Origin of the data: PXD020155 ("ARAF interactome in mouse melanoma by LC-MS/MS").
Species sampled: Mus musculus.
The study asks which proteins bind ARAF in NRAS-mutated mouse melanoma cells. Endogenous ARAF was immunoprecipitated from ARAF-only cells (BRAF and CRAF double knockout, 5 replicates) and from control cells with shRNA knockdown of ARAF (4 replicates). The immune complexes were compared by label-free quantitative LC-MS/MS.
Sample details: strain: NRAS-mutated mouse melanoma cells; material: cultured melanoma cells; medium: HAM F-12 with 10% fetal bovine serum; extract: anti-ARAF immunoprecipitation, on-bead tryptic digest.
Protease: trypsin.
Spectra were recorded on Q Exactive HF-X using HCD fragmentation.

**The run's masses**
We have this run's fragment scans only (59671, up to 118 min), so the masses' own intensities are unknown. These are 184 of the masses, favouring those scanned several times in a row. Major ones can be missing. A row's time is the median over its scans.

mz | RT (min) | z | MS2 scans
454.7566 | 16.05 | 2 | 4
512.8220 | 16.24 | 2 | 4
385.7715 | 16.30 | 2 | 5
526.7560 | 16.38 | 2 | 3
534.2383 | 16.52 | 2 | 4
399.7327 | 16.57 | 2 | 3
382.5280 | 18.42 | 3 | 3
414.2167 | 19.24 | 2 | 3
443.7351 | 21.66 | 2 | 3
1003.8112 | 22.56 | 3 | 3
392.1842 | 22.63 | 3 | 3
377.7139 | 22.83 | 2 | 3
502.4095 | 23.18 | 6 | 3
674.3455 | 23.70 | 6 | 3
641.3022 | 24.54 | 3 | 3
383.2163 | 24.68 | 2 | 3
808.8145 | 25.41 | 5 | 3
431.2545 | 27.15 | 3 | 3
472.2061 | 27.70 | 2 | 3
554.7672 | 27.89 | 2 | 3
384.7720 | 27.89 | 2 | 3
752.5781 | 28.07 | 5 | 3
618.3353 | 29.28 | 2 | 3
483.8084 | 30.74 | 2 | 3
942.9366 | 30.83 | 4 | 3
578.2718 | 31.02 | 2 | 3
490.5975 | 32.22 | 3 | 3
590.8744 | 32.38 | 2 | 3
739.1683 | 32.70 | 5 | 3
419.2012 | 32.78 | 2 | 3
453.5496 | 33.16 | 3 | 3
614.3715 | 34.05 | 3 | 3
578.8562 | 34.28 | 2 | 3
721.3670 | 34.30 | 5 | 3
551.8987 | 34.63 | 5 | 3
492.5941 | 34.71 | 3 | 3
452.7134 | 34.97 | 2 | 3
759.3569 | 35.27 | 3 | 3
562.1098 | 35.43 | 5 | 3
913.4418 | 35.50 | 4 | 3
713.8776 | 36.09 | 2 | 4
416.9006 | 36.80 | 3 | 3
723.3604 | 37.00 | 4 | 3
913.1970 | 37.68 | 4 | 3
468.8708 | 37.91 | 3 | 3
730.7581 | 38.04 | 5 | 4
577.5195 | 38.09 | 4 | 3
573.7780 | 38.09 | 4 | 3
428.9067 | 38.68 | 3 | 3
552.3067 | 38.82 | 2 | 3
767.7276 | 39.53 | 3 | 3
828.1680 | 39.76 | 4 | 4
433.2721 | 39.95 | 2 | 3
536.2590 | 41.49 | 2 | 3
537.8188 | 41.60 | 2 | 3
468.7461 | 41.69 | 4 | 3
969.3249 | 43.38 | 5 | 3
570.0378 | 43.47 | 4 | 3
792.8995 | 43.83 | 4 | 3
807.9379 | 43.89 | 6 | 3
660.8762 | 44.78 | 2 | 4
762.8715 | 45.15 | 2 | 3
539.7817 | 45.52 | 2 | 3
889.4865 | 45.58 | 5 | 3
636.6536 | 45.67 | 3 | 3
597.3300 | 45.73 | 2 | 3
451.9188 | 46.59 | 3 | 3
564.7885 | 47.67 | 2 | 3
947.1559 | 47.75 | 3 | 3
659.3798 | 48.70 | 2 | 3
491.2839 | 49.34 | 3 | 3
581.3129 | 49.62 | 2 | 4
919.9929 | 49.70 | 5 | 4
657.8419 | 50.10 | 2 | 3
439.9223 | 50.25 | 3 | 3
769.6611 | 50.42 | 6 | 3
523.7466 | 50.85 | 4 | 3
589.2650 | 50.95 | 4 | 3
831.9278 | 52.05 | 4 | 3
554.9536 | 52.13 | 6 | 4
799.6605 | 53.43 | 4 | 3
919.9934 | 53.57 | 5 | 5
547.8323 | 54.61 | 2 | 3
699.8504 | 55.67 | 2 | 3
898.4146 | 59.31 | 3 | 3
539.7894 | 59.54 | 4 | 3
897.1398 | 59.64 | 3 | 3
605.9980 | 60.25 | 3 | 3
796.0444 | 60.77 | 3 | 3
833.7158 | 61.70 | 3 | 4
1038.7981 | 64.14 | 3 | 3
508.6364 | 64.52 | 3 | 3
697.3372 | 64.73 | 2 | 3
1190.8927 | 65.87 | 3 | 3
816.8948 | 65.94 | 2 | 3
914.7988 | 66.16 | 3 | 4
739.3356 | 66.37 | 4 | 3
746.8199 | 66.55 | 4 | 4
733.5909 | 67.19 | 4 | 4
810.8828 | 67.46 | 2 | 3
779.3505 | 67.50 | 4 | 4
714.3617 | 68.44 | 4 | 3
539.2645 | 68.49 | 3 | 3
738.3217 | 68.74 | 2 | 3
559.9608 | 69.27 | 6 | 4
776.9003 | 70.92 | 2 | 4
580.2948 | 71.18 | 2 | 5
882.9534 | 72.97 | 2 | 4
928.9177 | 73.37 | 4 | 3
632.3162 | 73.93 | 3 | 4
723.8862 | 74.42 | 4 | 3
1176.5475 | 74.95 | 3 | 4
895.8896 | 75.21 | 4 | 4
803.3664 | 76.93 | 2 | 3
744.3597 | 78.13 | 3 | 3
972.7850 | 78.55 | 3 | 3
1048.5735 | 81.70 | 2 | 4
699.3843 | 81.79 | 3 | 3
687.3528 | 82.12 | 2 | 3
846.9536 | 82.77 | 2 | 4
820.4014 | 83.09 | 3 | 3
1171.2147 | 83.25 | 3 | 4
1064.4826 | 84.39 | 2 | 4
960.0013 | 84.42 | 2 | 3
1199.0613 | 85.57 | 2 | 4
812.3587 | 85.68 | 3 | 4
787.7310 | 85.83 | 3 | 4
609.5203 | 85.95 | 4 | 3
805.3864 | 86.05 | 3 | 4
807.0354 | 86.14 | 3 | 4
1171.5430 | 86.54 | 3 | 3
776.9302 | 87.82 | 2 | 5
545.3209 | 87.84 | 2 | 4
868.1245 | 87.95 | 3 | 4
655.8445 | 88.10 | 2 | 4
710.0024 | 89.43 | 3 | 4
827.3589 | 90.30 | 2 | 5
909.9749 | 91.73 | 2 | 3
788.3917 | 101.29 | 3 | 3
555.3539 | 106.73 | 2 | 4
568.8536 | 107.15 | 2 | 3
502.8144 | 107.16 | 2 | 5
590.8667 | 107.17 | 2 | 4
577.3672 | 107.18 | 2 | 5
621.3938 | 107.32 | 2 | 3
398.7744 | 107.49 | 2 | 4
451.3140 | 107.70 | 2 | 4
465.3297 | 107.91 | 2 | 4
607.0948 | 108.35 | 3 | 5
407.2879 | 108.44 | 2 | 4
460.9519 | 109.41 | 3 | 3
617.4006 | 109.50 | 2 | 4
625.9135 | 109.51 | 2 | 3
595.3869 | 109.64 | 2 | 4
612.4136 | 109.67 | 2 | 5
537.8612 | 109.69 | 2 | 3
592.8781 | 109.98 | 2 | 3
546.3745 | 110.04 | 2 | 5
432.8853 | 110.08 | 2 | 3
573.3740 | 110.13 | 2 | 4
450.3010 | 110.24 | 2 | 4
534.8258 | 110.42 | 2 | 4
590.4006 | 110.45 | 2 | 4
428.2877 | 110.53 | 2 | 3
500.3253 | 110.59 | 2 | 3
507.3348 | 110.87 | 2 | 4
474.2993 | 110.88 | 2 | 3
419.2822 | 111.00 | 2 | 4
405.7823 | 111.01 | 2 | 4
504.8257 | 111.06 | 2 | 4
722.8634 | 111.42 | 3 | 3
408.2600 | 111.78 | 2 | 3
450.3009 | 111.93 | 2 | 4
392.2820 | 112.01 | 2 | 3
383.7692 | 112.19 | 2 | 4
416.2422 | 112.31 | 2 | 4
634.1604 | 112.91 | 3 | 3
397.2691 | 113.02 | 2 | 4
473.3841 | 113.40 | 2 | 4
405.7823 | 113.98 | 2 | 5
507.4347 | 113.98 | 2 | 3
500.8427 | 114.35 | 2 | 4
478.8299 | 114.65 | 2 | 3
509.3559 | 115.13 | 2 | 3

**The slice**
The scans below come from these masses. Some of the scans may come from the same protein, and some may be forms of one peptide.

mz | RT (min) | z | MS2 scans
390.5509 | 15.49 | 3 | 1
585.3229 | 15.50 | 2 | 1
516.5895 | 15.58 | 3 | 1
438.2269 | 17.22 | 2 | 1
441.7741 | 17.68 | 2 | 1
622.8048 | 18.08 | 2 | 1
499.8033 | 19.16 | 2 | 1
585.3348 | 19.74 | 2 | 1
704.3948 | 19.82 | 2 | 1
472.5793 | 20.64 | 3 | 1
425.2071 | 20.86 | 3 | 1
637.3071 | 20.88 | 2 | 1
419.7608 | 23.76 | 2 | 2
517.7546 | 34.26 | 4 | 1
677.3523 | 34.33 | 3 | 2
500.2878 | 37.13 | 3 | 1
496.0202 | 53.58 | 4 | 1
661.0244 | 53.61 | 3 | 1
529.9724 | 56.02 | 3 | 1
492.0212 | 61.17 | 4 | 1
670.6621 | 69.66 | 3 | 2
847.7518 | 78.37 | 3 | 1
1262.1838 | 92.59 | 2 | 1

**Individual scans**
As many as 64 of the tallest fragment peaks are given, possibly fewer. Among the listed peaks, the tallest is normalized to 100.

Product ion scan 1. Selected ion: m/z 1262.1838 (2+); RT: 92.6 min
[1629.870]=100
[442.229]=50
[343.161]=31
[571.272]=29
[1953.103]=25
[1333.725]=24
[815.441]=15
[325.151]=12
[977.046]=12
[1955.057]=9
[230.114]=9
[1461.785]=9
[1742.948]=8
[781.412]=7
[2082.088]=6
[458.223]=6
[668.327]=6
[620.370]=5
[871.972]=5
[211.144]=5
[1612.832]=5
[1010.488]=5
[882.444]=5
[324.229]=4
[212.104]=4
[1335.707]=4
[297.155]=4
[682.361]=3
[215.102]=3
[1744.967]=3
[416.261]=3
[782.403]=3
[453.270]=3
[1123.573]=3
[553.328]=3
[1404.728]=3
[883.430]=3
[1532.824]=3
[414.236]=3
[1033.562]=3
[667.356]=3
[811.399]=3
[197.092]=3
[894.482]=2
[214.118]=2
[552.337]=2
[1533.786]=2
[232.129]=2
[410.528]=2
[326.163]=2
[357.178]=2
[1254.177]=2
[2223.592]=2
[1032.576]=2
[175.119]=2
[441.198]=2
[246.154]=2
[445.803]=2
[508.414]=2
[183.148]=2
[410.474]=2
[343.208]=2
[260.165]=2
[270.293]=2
Peaks accounted for:
y1 +R: 175.119
y2 +A: 246.154
y4 +GL: 416.261
y5 +H: 553.328
y6 +E: 682.361
y7 +E: 811.399
y8 +A: 882.444
y9 +Q: 1010.488
y10 +L: 1123.573
y12 +PL: 1333.725
y12^2: 667.356
y14 +GA: 1461.785
y15 +A: 1532.824
y16 +P: 1629.870
y16^2: 815.441
y17 +L: 1742.948
y17^2: 871.972
y19 +PL: 1953.103
y19^2: 977.046
b2 +(ac)-AT: 215.102
b3 +Q: 343.161
b4 +V: 442.229
b5 +E: 571.272
b6 +P: 668.327
b7 +L: 781.412
b8 +L: 894.482
y16-17: 1612.832
y20-18^2: 1032.576
b2-18: 197.092
b3-18: 325.151
a4: 414.236
PL-28 internal: 183.148
PL internal: 211.144
TQ-18 internal: 212.104
TQ internal: 230.114
PAGA internal: 297.155
PLL internal: 324.229
QVE internal: 357.178
EPLL internal: 453.270
TQVE internal: 458.223
Candidate: (ac)-ATQVEPLLPAGAPLLQAEEHGLAR - high, 99%

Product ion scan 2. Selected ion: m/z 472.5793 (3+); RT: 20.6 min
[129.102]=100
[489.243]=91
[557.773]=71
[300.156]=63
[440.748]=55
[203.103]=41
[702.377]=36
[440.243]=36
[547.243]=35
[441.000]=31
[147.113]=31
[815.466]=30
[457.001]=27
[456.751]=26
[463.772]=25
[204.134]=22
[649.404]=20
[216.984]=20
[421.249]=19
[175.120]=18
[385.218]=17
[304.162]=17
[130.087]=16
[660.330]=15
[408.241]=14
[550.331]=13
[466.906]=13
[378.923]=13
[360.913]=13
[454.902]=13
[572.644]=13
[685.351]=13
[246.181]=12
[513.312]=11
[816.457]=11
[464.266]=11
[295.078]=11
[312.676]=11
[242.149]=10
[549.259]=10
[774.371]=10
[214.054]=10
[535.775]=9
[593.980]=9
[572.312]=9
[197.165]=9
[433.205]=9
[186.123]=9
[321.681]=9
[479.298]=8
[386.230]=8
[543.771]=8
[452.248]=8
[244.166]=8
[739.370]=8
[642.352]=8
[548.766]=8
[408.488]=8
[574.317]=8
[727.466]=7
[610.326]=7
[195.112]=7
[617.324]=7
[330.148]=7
Peaks accounted for:
y1 +R: 175.120
y2 +E: 304.162
y3 +E: 433.205
y4 +N: 547.243
y5 +L: 660.330
y6 +N: 774.371
b3 +RLD: 385.218
b4 +K: 513.312
b5 +E: 642.352
b5^2: 321.681
b5-18^2: 312.676
b6-17: 739.370
prec-17^3: 466.906
Candidate: RLDKENLNEER - fairly high, 90%

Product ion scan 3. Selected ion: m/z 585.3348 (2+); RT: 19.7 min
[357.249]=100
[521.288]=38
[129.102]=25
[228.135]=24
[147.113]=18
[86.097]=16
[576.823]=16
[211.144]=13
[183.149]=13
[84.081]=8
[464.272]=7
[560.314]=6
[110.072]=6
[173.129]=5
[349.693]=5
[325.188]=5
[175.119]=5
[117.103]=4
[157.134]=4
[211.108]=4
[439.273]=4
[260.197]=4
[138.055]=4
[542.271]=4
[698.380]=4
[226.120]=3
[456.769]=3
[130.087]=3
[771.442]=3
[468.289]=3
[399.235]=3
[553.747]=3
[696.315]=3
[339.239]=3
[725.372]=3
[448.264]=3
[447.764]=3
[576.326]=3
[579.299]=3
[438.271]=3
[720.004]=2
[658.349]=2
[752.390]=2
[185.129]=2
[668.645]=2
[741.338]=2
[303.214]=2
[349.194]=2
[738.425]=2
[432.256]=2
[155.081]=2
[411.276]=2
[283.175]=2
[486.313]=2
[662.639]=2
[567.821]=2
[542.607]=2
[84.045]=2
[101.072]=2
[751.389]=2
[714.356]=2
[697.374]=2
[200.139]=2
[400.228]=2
Peaks accounted for:
y1 +K: 147.113
y3 +RE: 432.256
y5 +PE: 658.349
y6 +I: 771.442
y7^2 +R: 464.272
b3 +IER: 399.235
b6 +IPE: 738.425
b7^2 +R: 447.764
y1-18: 129.102
y1-17: 130.087
prec-18^2: 576.326
prec-17^2: 576.823
imm E-18: 84.045
imm K-17: 84.081
imm L/I: 86.097
b7^2 M+1: 448.264
Candidate: IERIPEREK - high, 98%

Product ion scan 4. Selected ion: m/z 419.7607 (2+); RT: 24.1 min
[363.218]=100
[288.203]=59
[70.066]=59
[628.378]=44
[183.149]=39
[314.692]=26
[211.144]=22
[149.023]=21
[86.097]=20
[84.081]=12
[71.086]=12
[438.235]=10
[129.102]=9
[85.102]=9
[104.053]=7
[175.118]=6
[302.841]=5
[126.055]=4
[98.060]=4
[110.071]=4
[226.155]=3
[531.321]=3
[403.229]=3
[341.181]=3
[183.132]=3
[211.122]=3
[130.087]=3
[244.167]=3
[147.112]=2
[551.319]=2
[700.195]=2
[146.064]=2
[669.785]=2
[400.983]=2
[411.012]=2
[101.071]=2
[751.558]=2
Peaks accounted for: nothing assigned
Candidate: not identified

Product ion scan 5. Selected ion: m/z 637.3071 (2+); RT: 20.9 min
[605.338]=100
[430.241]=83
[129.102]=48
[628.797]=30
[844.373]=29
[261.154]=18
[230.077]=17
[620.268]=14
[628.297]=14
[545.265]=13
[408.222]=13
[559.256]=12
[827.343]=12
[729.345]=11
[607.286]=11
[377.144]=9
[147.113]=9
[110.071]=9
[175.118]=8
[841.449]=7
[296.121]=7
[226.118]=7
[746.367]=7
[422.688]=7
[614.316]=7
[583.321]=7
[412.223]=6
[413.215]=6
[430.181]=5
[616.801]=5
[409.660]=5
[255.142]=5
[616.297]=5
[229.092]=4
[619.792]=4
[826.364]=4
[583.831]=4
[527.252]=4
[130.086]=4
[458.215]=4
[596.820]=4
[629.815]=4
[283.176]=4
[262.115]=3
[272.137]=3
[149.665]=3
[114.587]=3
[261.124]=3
Peaks accounted for:
y1 +R: 175.118
y4 +PAS: 430.241
y5 +D: 545.265
b3 +(ac)-MQR: 458.215
b4 +R: 614.316
b5 +D: 729.345
b6 +D: 844.373
b6^2: 422.688
y4-17: 413.215
y5-18: 527.252
b6-18: 826.364
b6-17: 827.343
prec-18^2: 628.297
Candidate: (ac)-MQRRDDPASR - high, 99%

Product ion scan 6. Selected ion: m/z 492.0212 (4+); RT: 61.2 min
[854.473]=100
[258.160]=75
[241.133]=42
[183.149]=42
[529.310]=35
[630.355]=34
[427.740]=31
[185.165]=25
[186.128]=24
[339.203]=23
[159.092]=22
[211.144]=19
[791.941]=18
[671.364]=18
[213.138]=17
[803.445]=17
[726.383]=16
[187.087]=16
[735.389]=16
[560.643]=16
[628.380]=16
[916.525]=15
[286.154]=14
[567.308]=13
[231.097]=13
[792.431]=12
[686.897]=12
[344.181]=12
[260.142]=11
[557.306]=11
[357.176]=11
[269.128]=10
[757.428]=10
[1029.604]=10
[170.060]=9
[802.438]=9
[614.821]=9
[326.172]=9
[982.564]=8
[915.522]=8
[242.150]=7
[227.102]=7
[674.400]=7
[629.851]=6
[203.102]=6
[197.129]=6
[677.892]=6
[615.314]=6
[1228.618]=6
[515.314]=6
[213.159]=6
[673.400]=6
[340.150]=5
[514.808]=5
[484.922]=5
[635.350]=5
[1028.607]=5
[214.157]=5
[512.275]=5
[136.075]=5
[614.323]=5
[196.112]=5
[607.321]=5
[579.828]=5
Peaks accounted for:
y4: 529.310
y5 +V: 628.380
y6 +E: 757.428
y7 +P: 854.473
y7^2: 427.740
y8 +K: 982.564
y9^2 +M: 557.306
y10 +D: 1228.618
y10^2: 614.821
y11^2 +I: 671.364
y12^2 +Q: 735.389
y13^2 +L: 791.941
y14^3 +P: 560.643
b2 +WV: 286.154
y4-17: 512.275
y12-18^2: 726.383
b5-17: 607.321
a2: 258.160
PL-28 internal: 183.149
VP internal: 197.129
PL internal: 211.144
PE internal: 227.102
LQ internal: 242.150
MK internal: 260.142
PEV internal: 326.172
PLQ internal: 339.203
QID internal: 357.176
imm W: 159.092
Candidate: WVPLQIDMKPEVPREK - high, 99%
Probable second peptide in the scan: VLTELLEQERLK (3+), giving b2 213.159, y5 673.400, y6 802.438, y7 915.522, y8 1028.607

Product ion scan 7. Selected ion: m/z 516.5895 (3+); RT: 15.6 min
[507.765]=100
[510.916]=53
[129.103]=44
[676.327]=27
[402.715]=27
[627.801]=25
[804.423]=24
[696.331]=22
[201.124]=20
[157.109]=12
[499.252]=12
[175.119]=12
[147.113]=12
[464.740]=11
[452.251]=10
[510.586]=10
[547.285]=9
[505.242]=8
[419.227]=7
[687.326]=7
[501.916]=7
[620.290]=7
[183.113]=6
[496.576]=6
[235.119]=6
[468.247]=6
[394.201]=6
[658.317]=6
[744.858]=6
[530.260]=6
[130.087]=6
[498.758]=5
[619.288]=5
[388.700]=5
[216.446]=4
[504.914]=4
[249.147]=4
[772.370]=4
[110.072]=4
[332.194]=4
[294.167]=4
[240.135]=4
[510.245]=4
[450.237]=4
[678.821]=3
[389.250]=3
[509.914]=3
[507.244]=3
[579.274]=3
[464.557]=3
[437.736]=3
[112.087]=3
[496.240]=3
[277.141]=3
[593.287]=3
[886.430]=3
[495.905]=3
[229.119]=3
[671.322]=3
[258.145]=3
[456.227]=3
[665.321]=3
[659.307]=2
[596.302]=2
Peaks accounted for:
y1 +R: 175.119
y6: 671.322
y7 +T: 772.370
y8^2 +R: 464.740
y11^2 +GGD: 579.274
y12^2 +P: 627.801
y13^2 +H: 696.331
y13^3: 464.557
b2 +RH: 294.167
b6: 620.290
b7^2 +R: 388.700
b11^2: 593.287
b13^2 +TS: 687.326
y1-18: 157.109
y8-17^2: 456.227
y12-17^2: 619.288
b2-17: 277.141
prec-18^3: 510.586
prec-17^3: 510.916
imm H: 110.072
imm R-17: 112.087
Candidate: RHPGGDRTGNHTSR - high, 99%

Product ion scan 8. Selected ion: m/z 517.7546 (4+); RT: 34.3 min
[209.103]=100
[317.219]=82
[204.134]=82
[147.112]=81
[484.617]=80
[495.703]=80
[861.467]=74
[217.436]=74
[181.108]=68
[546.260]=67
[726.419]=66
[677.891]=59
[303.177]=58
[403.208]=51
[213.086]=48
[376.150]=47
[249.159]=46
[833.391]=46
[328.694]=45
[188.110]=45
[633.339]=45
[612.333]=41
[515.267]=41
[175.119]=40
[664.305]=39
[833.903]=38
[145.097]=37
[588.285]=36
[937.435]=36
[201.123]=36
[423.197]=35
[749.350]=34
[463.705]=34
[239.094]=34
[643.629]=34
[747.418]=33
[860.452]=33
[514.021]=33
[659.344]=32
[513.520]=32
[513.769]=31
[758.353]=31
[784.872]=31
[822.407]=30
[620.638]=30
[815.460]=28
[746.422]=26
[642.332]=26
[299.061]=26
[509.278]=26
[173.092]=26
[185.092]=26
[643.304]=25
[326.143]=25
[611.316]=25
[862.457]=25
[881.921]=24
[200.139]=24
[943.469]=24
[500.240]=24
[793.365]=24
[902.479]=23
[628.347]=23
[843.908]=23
Peaks accounted for:
y1 +K: 147.112
y13^2: 664.305
y15^2 +AV: 749.350
y16^2 +A: 784.872
y17^2 +P: 833.391
y18^2 +P: 881.921
b2 +HA: 209.103
b4 +PP: 403.208
b7 +PAA: 642.332
y2-18: 200.139
y2-17: 201.123
a2: 181.108
Candidate: HAPPPAAVNGQPPPEPSAPAK and a calcium ion in place of two protons (+37.947 Da), position not fixed by the fragments - very low, 35%

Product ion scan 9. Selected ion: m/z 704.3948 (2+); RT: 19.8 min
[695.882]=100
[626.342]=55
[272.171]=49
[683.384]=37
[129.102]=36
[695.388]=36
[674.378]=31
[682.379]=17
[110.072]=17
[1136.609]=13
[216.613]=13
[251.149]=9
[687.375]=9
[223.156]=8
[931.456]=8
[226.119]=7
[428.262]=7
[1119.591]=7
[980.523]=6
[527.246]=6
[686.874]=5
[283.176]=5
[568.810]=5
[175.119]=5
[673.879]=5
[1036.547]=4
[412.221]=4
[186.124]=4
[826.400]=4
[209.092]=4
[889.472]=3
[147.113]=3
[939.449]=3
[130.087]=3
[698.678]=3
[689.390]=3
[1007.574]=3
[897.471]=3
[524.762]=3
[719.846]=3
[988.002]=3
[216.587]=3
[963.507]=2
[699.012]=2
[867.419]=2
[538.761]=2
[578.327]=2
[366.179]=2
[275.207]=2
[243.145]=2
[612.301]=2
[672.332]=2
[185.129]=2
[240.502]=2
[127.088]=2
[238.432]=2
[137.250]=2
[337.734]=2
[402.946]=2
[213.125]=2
Peaks accounted for:
y1 +R: 175.119
y2 +P: 272.171
y8: 980.523
b2 +LA: 185.129
b4 +SR: 428.262
b9: 1007.574
b10 +E: 1136.609
b10^2: 568.810
y8-17: 963.507
b10-17: 1119.591
prec-18^2: 695.388
prec-17^2: 695.882
Candidate: LASRPTRPQEPR - fairly high, 85%

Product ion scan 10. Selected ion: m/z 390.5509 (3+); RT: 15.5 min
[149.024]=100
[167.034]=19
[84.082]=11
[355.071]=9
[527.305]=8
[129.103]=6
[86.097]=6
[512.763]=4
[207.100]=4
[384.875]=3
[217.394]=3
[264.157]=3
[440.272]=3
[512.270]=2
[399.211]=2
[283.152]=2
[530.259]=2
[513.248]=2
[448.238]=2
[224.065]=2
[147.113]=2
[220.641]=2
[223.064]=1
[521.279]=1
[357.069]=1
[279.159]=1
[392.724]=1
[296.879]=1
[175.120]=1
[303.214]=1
Peaks accounted for:
y1 +K: 147.113
y2 +R: 303.214
y3 +H: 440.272
y3^2: 220.641
y4 +S: 527.305
y4^2: 264.157
y7^2 +SGI: 392.724
y9^2 +QE: 521.279
b5: 530.259
b9^2: 512.270
y1-18: 129.103
y8-18^2: 448.238
y9-17^2: 512.763
prec-17^3: 384.875
imm K-17: 84.082
imm L/I: 86.097
Candidate: KQESGISHRK - high, 99%

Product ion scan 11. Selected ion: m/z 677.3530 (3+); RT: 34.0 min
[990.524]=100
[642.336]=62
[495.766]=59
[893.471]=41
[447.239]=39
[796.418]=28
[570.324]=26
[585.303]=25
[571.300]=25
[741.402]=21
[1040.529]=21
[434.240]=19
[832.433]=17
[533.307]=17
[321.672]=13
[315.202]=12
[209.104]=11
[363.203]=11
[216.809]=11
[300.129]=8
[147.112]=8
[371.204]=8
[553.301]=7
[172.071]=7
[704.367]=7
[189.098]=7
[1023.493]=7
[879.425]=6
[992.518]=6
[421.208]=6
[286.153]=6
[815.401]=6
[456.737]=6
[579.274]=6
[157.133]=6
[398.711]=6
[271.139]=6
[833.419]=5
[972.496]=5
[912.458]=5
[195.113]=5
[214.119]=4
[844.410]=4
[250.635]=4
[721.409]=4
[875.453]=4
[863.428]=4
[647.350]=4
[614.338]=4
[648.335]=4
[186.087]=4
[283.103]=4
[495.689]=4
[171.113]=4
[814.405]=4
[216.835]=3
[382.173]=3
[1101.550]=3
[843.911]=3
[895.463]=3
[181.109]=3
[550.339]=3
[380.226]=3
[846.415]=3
Peaks accounted for:
y1 +K: 147.112
y3 +PA: 315.202
y6 +PSA: 570.324
y8 +PE: 796.418
y8^2: 398.711
y9 +P: 893.471
y9^2: 447.239
y10 +P: 990.524
y10^2: 495.766
b2 +HA: 209.104
b5^2 +PPP: 250.635
b6 +A: 571.300
b6^2: 286.153
b7 +A: 642.336
b7^2: 321.672
b8 +V: 741.402
b8^2: 371.204
b10^2 +NG: 456.737
b11 +Q: 1040.529
y6-17: 553.301
y9-18: 875.453
y11-17: 1101.550
b11-17: 1023.493
a2: 181.109
a7: 614.338
AV internal: 171.113
NG internal: 172.071
GQ internal: 186.087
PP internal: 195.113
VN internal: 214.119
VNG internal: 271.139
NGQ internal: 300.129
APPP internal: 363.203
PPPE internal: 421.208
PPPAA internal: 434.240
PPPAAV internal: 533.307
PPEPSA internal: 579.274
Candidate: HAPPPAAVNGQPPPEPSAPAK - high, 99%

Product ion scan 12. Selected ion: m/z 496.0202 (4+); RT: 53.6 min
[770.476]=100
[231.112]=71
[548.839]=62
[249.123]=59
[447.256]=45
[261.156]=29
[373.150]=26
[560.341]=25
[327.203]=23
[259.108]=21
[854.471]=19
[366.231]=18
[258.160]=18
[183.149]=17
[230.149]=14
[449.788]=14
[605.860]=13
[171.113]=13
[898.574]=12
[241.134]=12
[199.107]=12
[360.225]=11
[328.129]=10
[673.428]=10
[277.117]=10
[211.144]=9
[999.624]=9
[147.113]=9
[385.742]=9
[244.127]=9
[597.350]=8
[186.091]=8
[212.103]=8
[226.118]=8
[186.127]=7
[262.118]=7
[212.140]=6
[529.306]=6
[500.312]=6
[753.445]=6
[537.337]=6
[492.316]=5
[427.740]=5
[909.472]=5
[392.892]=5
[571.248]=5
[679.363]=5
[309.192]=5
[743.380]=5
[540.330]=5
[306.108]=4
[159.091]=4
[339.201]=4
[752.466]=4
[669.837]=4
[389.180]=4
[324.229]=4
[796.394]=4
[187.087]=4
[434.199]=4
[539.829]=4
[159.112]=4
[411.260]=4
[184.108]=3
Against scan 6, the neutral mass is about 16.00 Da heavier. Shared peaks include scan 6's y4, y7 and y7^2. Shifted by that mass, divided by the ion's charge: scan 6's y11^2 to 679.363, y12^2 to 743.380.
Peaks accounted for:
y1 +K: 147.113
y4 +PRE: 529.306
y7 +PEV: 854.471
y7^2: 427.740
y11^2: 679.363
y12^2 +Q: 743.380
b15-17^2: 909.472
a2: 258.160
imm W: 159.091
Candidate: WVPLQIDM(ox)KPEVPREK - fairly high, 90%
Probable second peptide in the scan: EFNPTKPLLSVNK (3+), giving y2 261.156, b2 277.117, y3 360.225, y4 447.256, y5 560.341, y6 673.428, y7 770.476, y8 898.574, y9 999.624

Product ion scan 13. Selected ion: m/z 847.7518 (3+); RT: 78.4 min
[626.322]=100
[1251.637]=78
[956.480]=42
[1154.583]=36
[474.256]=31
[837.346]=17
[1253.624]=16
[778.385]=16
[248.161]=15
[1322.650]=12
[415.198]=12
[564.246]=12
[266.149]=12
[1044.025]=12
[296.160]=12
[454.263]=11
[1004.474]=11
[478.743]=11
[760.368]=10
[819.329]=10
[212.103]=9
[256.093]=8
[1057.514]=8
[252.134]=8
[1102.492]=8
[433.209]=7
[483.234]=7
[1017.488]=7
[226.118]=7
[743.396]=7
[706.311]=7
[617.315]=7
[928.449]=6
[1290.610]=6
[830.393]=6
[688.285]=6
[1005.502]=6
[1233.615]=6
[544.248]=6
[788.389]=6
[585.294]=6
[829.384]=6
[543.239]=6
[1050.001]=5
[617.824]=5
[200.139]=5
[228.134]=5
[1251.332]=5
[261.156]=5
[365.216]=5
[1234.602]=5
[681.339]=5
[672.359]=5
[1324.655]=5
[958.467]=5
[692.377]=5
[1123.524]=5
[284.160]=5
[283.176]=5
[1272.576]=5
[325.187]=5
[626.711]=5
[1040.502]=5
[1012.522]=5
Peaks accounted for:
y2 +TK: 248.161
y4 +PE: 474.256
y6 +WQ: 788.389
y8 +PA: 956.480
y8^2: 478.743
y9 +T: 1057.514
y10 +P: 1154.583
y11 +P: 1251.637
y11^2: 626.322
y12 +A: 1322.650
b6: 543.239
b7 +Y: 706.311
b8 +M: 837.346
b13: 1290.610
y5-17: 585.294
y9-17: 1040.502
y11-18: 1233.615
y11-17: 1234.602
y11-18^2: 617.315
b3-18: 256.093
b7-18: 688.285
b8-18: 819.329
b11-18: 1102.492
b13-18: 1272.576
QP internal: 226.118
APP internal: 266.149
PVS internal: 284.160
PPT internal: 296.160
VAPP internal: 365.216
MPVS internal: 415.198
PATY internal: 433.209
PVSVA internal: 454.263
PAWQ internal: 483.234
PATYM internal: 564.246
PTPAWQ internal: 681.339
Candidate: GSEPATYMPVSVAPPTPAWQPETK - fairly high, 90%

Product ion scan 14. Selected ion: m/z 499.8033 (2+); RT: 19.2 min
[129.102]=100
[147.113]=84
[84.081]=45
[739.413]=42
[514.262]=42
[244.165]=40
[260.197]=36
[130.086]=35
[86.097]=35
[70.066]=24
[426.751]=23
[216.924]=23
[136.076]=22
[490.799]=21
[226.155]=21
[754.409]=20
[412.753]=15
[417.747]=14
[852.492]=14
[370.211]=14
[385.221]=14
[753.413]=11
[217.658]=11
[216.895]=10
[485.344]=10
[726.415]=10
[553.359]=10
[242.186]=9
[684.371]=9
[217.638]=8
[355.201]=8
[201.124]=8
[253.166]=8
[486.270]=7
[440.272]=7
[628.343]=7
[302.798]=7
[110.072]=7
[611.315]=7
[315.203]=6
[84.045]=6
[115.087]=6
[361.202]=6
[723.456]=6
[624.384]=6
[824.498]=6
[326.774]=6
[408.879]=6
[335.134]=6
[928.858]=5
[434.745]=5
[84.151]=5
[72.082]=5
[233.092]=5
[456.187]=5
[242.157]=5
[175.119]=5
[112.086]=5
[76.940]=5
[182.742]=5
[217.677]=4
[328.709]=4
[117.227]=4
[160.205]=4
Peaks accounted for:
y1 +K: 147.113
y2 +I: 260.197
y4 +PK: 485.344
b3 +IRD: 385.221
b4 +E: 514.262
b5 +P: 611.315
b6 +K: 739.413
b6^2: 370.211
b7 +I: 852.492
b7^2: 426.751
y1-18: 129.102
y1-17: 130.086
y2-18: 242.186
y7-17^2: 434.745
b2-17: 253.166
b6-18^2: 361.202
b7-18^2: 417.747
a4: 486.270
a7: 824.498
prec-18^2: 490.799
PK internal: 226.155
EPK internal: 355.201
imm P: 70.066
imm E-18: 84.045
imm K-17: 84.081
imm L/I: 86.097
imm R-17: 112.086
Candidate: IRDEPKIK - fairly high, 95%

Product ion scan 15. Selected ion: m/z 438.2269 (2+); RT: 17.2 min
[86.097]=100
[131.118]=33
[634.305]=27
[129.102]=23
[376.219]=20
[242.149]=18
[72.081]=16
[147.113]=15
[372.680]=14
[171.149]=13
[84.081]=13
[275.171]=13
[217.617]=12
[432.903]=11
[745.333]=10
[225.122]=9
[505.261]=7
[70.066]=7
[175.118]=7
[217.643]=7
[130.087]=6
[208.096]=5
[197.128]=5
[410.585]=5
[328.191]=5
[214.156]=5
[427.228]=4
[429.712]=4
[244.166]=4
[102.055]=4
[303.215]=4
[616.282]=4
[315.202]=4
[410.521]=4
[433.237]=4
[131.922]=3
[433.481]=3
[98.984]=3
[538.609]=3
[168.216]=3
Peaks accounted for:
y1 +K: 147.113
y3 +GA: 275.171
y4 +T: 376.219
y5 +E: 505.261
y6 +E: 634.305
b2 +LQ: 242.149
y1-18: 129.102
y1-17: 130.087
y7-17: 745.333
y7-18^2: 372.680
b2-17: 225.122
a2: 214.156
prec-17^2: 429.712
imm K-17: 84.081
imm L/I: 86.097
imm E: 102.055
Candidate: LQEETGAK - fairly high, 90%

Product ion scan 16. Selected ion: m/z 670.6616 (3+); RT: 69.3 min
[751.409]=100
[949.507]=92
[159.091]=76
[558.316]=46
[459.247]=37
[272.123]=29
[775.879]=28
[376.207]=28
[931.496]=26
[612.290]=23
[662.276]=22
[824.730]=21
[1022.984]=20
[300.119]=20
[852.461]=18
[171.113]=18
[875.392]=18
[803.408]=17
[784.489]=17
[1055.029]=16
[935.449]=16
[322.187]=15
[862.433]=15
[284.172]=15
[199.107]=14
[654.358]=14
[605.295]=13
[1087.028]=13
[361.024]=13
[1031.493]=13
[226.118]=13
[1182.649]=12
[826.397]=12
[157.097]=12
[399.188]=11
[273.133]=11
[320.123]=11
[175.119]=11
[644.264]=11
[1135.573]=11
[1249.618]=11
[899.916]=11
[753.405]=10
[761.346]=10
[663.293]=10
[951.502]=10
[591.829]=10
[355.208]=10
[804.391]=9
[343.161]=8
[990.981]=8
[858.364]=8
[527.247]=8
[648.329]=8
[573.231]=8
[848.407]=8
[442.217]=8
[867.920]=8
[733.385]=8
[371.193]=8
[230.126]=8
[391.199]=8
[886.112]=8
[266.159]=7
Peaks accounted for:
y2 +HK: 284.172
y3 +A: 355.208
y6 +GEI: 654.358
y7 +P: 751.409
y7^2: 376.207
y8 +T: 852.461
y9 +P: 949.507
y11 +NW: 1249.618
b2 +VG: 157.097
b3 +D: 272.123
b7: 662.276
b8 +V: 761.346
b9 +N: 875.392
y2-18: 266.159
y9-18: 931.496
b6-18: 573.231
b7-18: 644.264
b9-17: 858.364
AV internal: 171.113
PT internal: 199.107
GDF internal: 320.123
IAH internal: 322.187
GDAV internal: 343.161
GEIA internal: 371.193
imm W: 159.091
Candidate: VGDFGDAVNWPTPGEIAHK - high, 99%

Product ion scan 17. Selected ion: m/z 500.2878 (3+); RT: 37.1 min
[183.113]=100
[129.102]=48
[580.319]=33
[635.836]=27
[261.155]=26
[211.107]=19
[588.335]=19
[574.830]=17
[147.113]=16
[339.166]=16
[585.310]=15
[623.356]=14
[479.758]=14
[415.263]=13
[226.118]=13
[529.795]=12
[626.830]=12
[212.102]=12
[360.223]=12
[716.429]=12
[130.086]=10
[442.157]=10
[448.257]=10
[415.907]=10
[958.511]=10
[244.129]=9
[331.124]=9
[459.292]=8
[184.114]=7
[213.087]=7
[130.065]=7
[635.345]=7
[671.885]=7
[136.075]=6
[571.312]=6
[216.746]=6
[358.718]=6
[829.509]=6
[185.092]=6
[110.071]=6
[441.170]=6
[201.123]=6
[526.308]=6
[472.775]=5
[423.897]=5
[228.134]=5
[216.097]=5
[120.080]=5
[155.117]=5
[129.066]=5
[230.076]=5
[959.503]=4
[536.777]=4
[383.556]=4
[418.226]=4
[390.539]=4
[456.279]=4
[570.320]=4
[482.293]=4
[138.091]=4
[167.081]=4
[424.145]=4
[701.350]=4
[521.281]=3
Peaks accounted for:
y10^2: 526.308
y11^2 +P: 574.830
y12^2 +P: 623.356
y12^3: 415.907
y13^2 +P: 671.885
b5: 448.257
y6-18: 580.319
a2: 129.102
Candidate: GVPPPPTVRGAPTPR - fairly high, 90%

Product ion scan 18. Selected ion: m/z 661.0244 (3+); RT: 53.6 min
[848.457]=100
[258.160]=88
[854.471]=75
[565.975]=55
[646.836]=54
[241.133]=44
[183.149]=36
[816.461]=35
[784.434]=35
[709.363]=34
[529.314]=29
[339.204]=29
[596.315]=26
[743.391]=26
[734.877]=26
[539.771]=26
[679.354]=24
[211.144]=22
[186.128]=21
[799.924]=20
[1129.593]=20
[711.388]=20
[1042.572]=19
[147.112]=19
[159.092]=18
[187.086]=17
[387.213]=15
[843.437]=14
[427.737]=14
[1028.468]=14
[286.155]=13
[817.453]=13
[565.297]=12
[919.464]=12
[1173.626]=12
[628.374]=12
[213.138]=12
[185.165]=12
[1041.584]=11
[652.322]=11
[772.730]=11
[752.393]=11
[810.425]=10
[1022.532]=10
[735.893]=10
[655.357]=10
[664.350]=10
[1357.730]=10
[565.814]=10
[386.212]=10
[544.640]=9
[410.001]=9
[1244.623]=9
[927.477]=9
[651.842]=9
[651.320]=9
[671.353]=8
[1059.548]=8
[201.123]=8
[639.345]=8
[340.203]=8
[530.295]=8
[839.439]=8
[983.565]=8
The same neutral mass as scan 12, in a different charge state and at about the same time. Recurring here: scan 12's y1, y4, y7, y7^2, y11^2 and y12^2.
Peaks accounted for:
y1 +K: 147.112
y4 +PRE: 529.314
y5 +V: 628.374
y7 +PE: 854.471
y7^2: 427.737
y9 +M(ox)K: 1129.593
y9^2: 565.297
y10 +D: 1244.623
y11 +I: 1357.730
y11^2: 679.354
y12^2 +Q: 743.391
y13^2 +L: 799.924
y14^2 +P: 848.457
y14^3: 565.975
b2 +WV: 286.155
y12-64^2: 711.388
y12-17^2: 734.877
y14-64^2: 816.461
y14-18^2: 839.439
a2: 258.160
prec-17^3: 655.357
PL-28 internal: 183.149
PL internal: 211.144
PLQ internal: 339.204
imm W: 159.092
Candidate: WVPLQIDM(ox)KPEVPREK - high, 99%

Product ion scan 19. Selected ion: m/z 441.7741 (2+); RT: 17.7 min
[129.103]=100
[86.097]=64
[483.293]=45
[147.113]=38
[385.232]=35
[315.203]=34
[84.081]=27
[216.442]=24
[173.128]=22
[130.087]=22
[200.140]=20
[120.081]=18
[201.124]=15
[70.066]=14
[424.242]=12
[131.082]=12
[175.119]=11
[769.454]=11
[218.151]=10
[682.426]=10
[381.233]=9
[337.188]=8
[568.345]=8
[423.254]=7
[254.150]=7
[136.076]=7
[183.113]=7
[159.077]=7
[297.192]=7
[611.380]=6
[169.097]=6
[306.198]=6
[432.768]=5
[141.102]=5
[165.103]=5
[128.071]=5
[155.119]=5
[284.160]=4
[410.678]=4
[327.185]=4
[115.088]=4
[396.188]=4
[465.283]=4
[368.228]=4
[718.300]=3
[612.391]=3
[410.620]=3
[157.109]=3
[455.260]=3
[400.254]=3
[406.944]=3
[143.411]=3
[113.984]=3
Peaks accounted for:
y1 +K: 147.113
y2 +A: 218.151
y3 +P: 315.203
y5 +PA: 483.293
y6^2 +K: 306.198
y7 +A: 682.426
y8 +S: 769.454
y8^2: 385.232
b2 +LS: 201.124
b4 +AK: 400.254
b6 +PA: 568.345
y1-18: 129.103
y1-17: 130.087
y2-18: 200.140
y3-18: 297.192
y4-18: 368.228
b2-18: 183.113
b3-18: 254.150
a2: 173.128
prec-18^2: 432.768
SA-28 internal: 131.082
PA-28 internal: 141.102
SA internal: 159.077
PA internal: 169.097
PAPA internal: 337.188
imm P: 70.066
imm K-17: 84.081
imm L/I: 86.097
Candidate: LSAKPAPAK - high, 99%

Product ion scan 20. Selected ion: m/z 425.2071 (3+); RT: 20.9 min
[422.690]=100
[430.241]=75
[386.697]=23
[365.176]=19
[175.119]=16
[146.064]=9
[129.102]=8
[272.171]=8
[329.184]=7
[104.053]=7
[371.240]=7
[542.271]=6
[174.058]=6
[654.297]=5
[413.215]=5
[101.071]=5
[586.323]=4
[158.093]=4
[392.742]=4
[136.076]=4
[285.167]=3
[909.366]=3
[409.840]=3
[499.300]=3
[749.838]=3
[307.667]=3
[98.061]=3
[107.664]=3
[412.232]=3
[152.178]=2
The same neutral mass as scan 5, at another charge and at about the same time. Recurring here: that scan's b6^2, y1 and y4.
Peaks accounted for:
y1 +R: 175.119
y4 +PAS: 430.241
b1 +(ac)-M: 174.058
b4^2 +QRR: 307.667
b5^2 +D: 365.176
b6^2 +D: 422.690
y1-17: 158.093
y4-18: 412.232
y4-17: 413.215
y9-17^2: 542.271
a1: 146.064
QR internal: 285.167
imm Q: 101.071
imm M: 104.053
Candidate: (ac)-MQRRDDPASR - high, 98%

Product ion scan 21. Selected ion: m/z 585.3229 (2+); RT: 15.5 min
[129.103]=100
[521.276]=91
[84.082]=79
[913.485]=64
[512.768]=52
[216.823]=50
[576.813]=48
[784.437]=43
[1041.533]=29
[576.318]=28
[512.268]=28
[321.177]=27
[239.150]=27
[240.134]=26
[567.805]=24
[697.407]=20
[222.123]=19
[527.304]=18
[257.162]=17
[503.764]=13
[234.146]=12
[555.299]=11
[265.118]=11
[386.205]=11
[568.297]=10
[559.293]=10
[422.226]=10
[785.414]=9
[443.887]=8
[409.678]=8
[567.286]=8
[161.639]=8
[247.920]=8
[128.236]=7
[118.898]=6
The same neutral mass as scan 10, in a different charge state and at about the same time. Shared peaks include that scan's b9^2, y4 and y9^2.
Peaks accounted for:
y4: 527.304
y6 +GI: 697.407
y7 +S: 784.437
y8 +E: 913.485
y9 +Q: 1041.533
y9^2: 521.276
b2 +KQ: 257.162
b3 +E: 386.205
b9^2: 512.268
y1-18: 129.103
y9-17^2: 512.768
b2-18: 239.150
b2-17: 240.134
b9-17^2: 503.764
prec-18^2: 576.318
prec-17^2: 576.813
imm K-17: 84.082
Candidate: KQESGISHRK - high, 99%

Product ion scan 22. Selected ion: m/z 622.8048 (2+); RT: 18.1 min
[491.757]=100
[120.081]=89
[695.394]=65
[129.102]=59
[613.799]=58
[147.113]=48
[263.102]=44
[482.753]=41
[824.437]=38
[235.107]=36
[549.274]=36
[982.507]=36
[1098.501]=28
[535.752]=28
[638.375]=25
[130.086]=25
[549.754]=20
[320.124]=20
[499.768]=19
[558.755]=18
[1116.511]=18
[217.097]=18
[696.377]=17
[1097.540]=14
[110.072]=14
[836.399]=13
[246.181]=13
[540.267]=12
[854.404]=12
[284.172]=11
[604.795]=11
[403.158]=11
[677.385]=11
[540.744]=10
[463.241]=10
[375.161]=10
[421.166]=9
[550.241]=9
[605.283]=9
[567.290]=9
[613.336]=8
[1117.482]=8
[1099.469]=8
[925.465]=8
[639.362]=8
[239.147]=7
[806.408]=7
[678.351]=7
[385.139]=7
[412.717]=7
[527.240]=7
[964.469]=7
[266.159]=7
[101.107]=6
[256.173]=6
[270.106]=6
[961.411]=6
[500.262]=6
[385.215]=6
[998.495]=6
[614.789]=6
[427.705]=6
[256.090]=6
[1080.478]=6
Peaks accounted for:
y1 +K: 147.113
y2 +H: 284.172
y3 +T: 385.215
y5 +PR: 638.375
y6 +G: 695.394
y7 +E: 824.437
y7^2: 412.717
y8^2 +T: 463.241
y9 +G: 982.507
y9^2: 491.757
y10 +D: 1097.540
y10^2: 549.274
b2 +FD: 263.102
b3 +G: 320.124
b4 +T: 421.166
b10: 1098.501
b10^2: 549.754
y1-18: 129.102
y1-17: 130.086
y2-18: 266.159
y6-18: 677.385
y9-18^2: 482.753
y10-18^2: 540.267
b4-18: 403.158
b10-18: 1080.478
b10-18^2: 540.744
a2: 235.107
prec-18^2: 613.799
imm K: 101.107
imm H: 110.072
imm F: 120.081
Candidate: FDGTEGPRTHK - high, 99%

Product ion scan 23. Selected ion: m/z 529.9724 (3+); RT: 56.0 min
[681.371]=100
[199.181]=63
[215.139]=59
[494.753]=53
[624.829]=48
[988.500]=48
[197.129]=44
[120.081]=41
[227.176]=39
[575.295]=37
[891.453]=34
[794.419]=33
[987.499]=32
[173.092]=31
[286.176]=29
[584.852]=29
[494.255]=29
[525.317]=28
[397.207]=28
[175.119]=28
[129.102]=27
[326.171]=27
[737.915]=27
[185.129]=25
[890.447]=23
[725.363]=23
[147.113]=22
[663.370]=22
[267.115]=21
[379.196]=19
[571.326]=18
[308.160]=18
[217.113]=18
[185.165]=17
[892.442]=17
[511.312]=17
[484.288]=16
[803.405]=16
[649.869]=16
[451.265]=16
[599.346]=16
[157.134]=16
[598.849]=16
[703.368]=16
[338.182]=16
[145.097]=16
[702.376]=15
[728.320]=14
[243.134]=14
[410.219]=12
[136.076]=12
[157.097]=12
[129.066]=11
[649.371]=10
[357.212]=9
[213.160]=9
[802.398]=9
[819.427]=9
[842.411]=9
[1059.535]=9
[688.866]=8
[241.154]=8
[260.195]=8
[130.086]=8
Peaks accounted for:
y1 +R: 175.119
y6: 819.427
y6^2: 410.219
y9^2 +TQT: 575.295
y10^2 +V: 624.829
y11^2 +I: 681.371
y12^2 +L: 737.915
b2 +IL: 227.176
y6-17: 802.398
a2: 199.181
imm Y: 136.076
Candidate: ILIVTQTPPYMRR - high, 99%

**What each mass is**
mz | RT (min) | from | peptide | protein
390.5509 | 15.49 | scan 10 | KQESGISHRK | Upf3b
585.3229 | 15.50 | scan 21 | KQESGISHRK | Upf3b
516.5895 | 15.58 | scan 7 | RHPGGDRTGNHTSR | Larp1
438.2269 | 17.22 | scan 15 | LQEETGAK | Khdrbs1 (or a close relative)
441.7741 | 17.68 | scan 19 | LSAKPAPAK | Hmgn1
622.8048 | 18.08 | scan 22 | FDGTEGPRTHK | Larp1
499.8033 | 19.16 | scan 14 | IRDEPKIK | Upf3b
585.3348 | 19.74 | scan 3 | IERIPEREK | Upf3b
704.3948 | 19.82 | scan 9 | LASRPTRPQEPR | Larp1
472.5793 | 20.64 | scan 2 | RLDKENLNEER | Upf3b
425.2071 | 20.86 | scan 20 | (ac)-MQRRDDPASR | Khdrbs1
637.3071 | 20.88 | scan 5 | (ac)-MQRRDDPASR | Khdrbs1
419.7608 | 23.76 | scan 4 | no label | -
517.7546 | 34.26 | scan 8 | HAPPPAAVNGQPPPEPSAPAK, carrying a calcium ion in place of two protons (+37.947 Da) at an undetermined site (only a guess) | Larp1, if the peptide is right
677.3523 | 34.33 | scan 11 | HAPPPAAVNGQPPPEPSAPAK | Larp1
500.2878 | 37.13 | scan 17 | GVPPPPTVRGAPTPR | Khdrbs1
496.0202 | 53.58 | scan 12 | WVPLQIDM(ox)KPEVPREK | Larp1
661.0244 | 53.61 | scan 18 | WVPLQIDM(ox)KPEVPREK | Larp1
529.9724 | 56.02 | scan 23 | ILIVTQTPPYMRR | Larp1
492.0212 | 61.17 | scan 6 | WVPLQIDMKPEVPREK | Larp1
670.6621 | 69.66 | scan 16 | VGDFGDAVNWPTPGEIAHK | Larp1
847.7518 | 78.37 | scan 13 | GSEPATYMPVSVAPPTPAWQPETK | Larp1
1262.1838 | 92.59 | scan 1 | (ac)-ATQVEPLLPAGAPLLQAEEHGLAR | Larp1

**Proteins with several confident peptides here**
- Scans 1, 6, 7, 9, 11, 12, 13, 16, 18, 22 and 23: 9 peptides of La-related protein 1 (Larp1, Q6ZQ58). These scans cover residues 2-25, 105-125, 140-158, 225-252, 263-286, 343-353 and 620-645 of its 1072 residues. Scan 8 may belong here too.
- Scans 2, 3, 10, 14 and 21: 4 peptides of UPF3 regulator of nonsense transcripts homolog B (yeast) (Upf3b, Q3ULL6). These scans cover residues 253-269, 290-300 and 458-467 of its 472 residues.
- Scans 5, 15, 17 and 20: 3 peptides of KH domain-containing, RNA-binding, signal transduction-associated protein 1 (Khdrbs1, Q60749). These scans cover residues 1-10, 187-194 and 332-346 of its 443 residues. 1 of the peptides could also come from a close relative.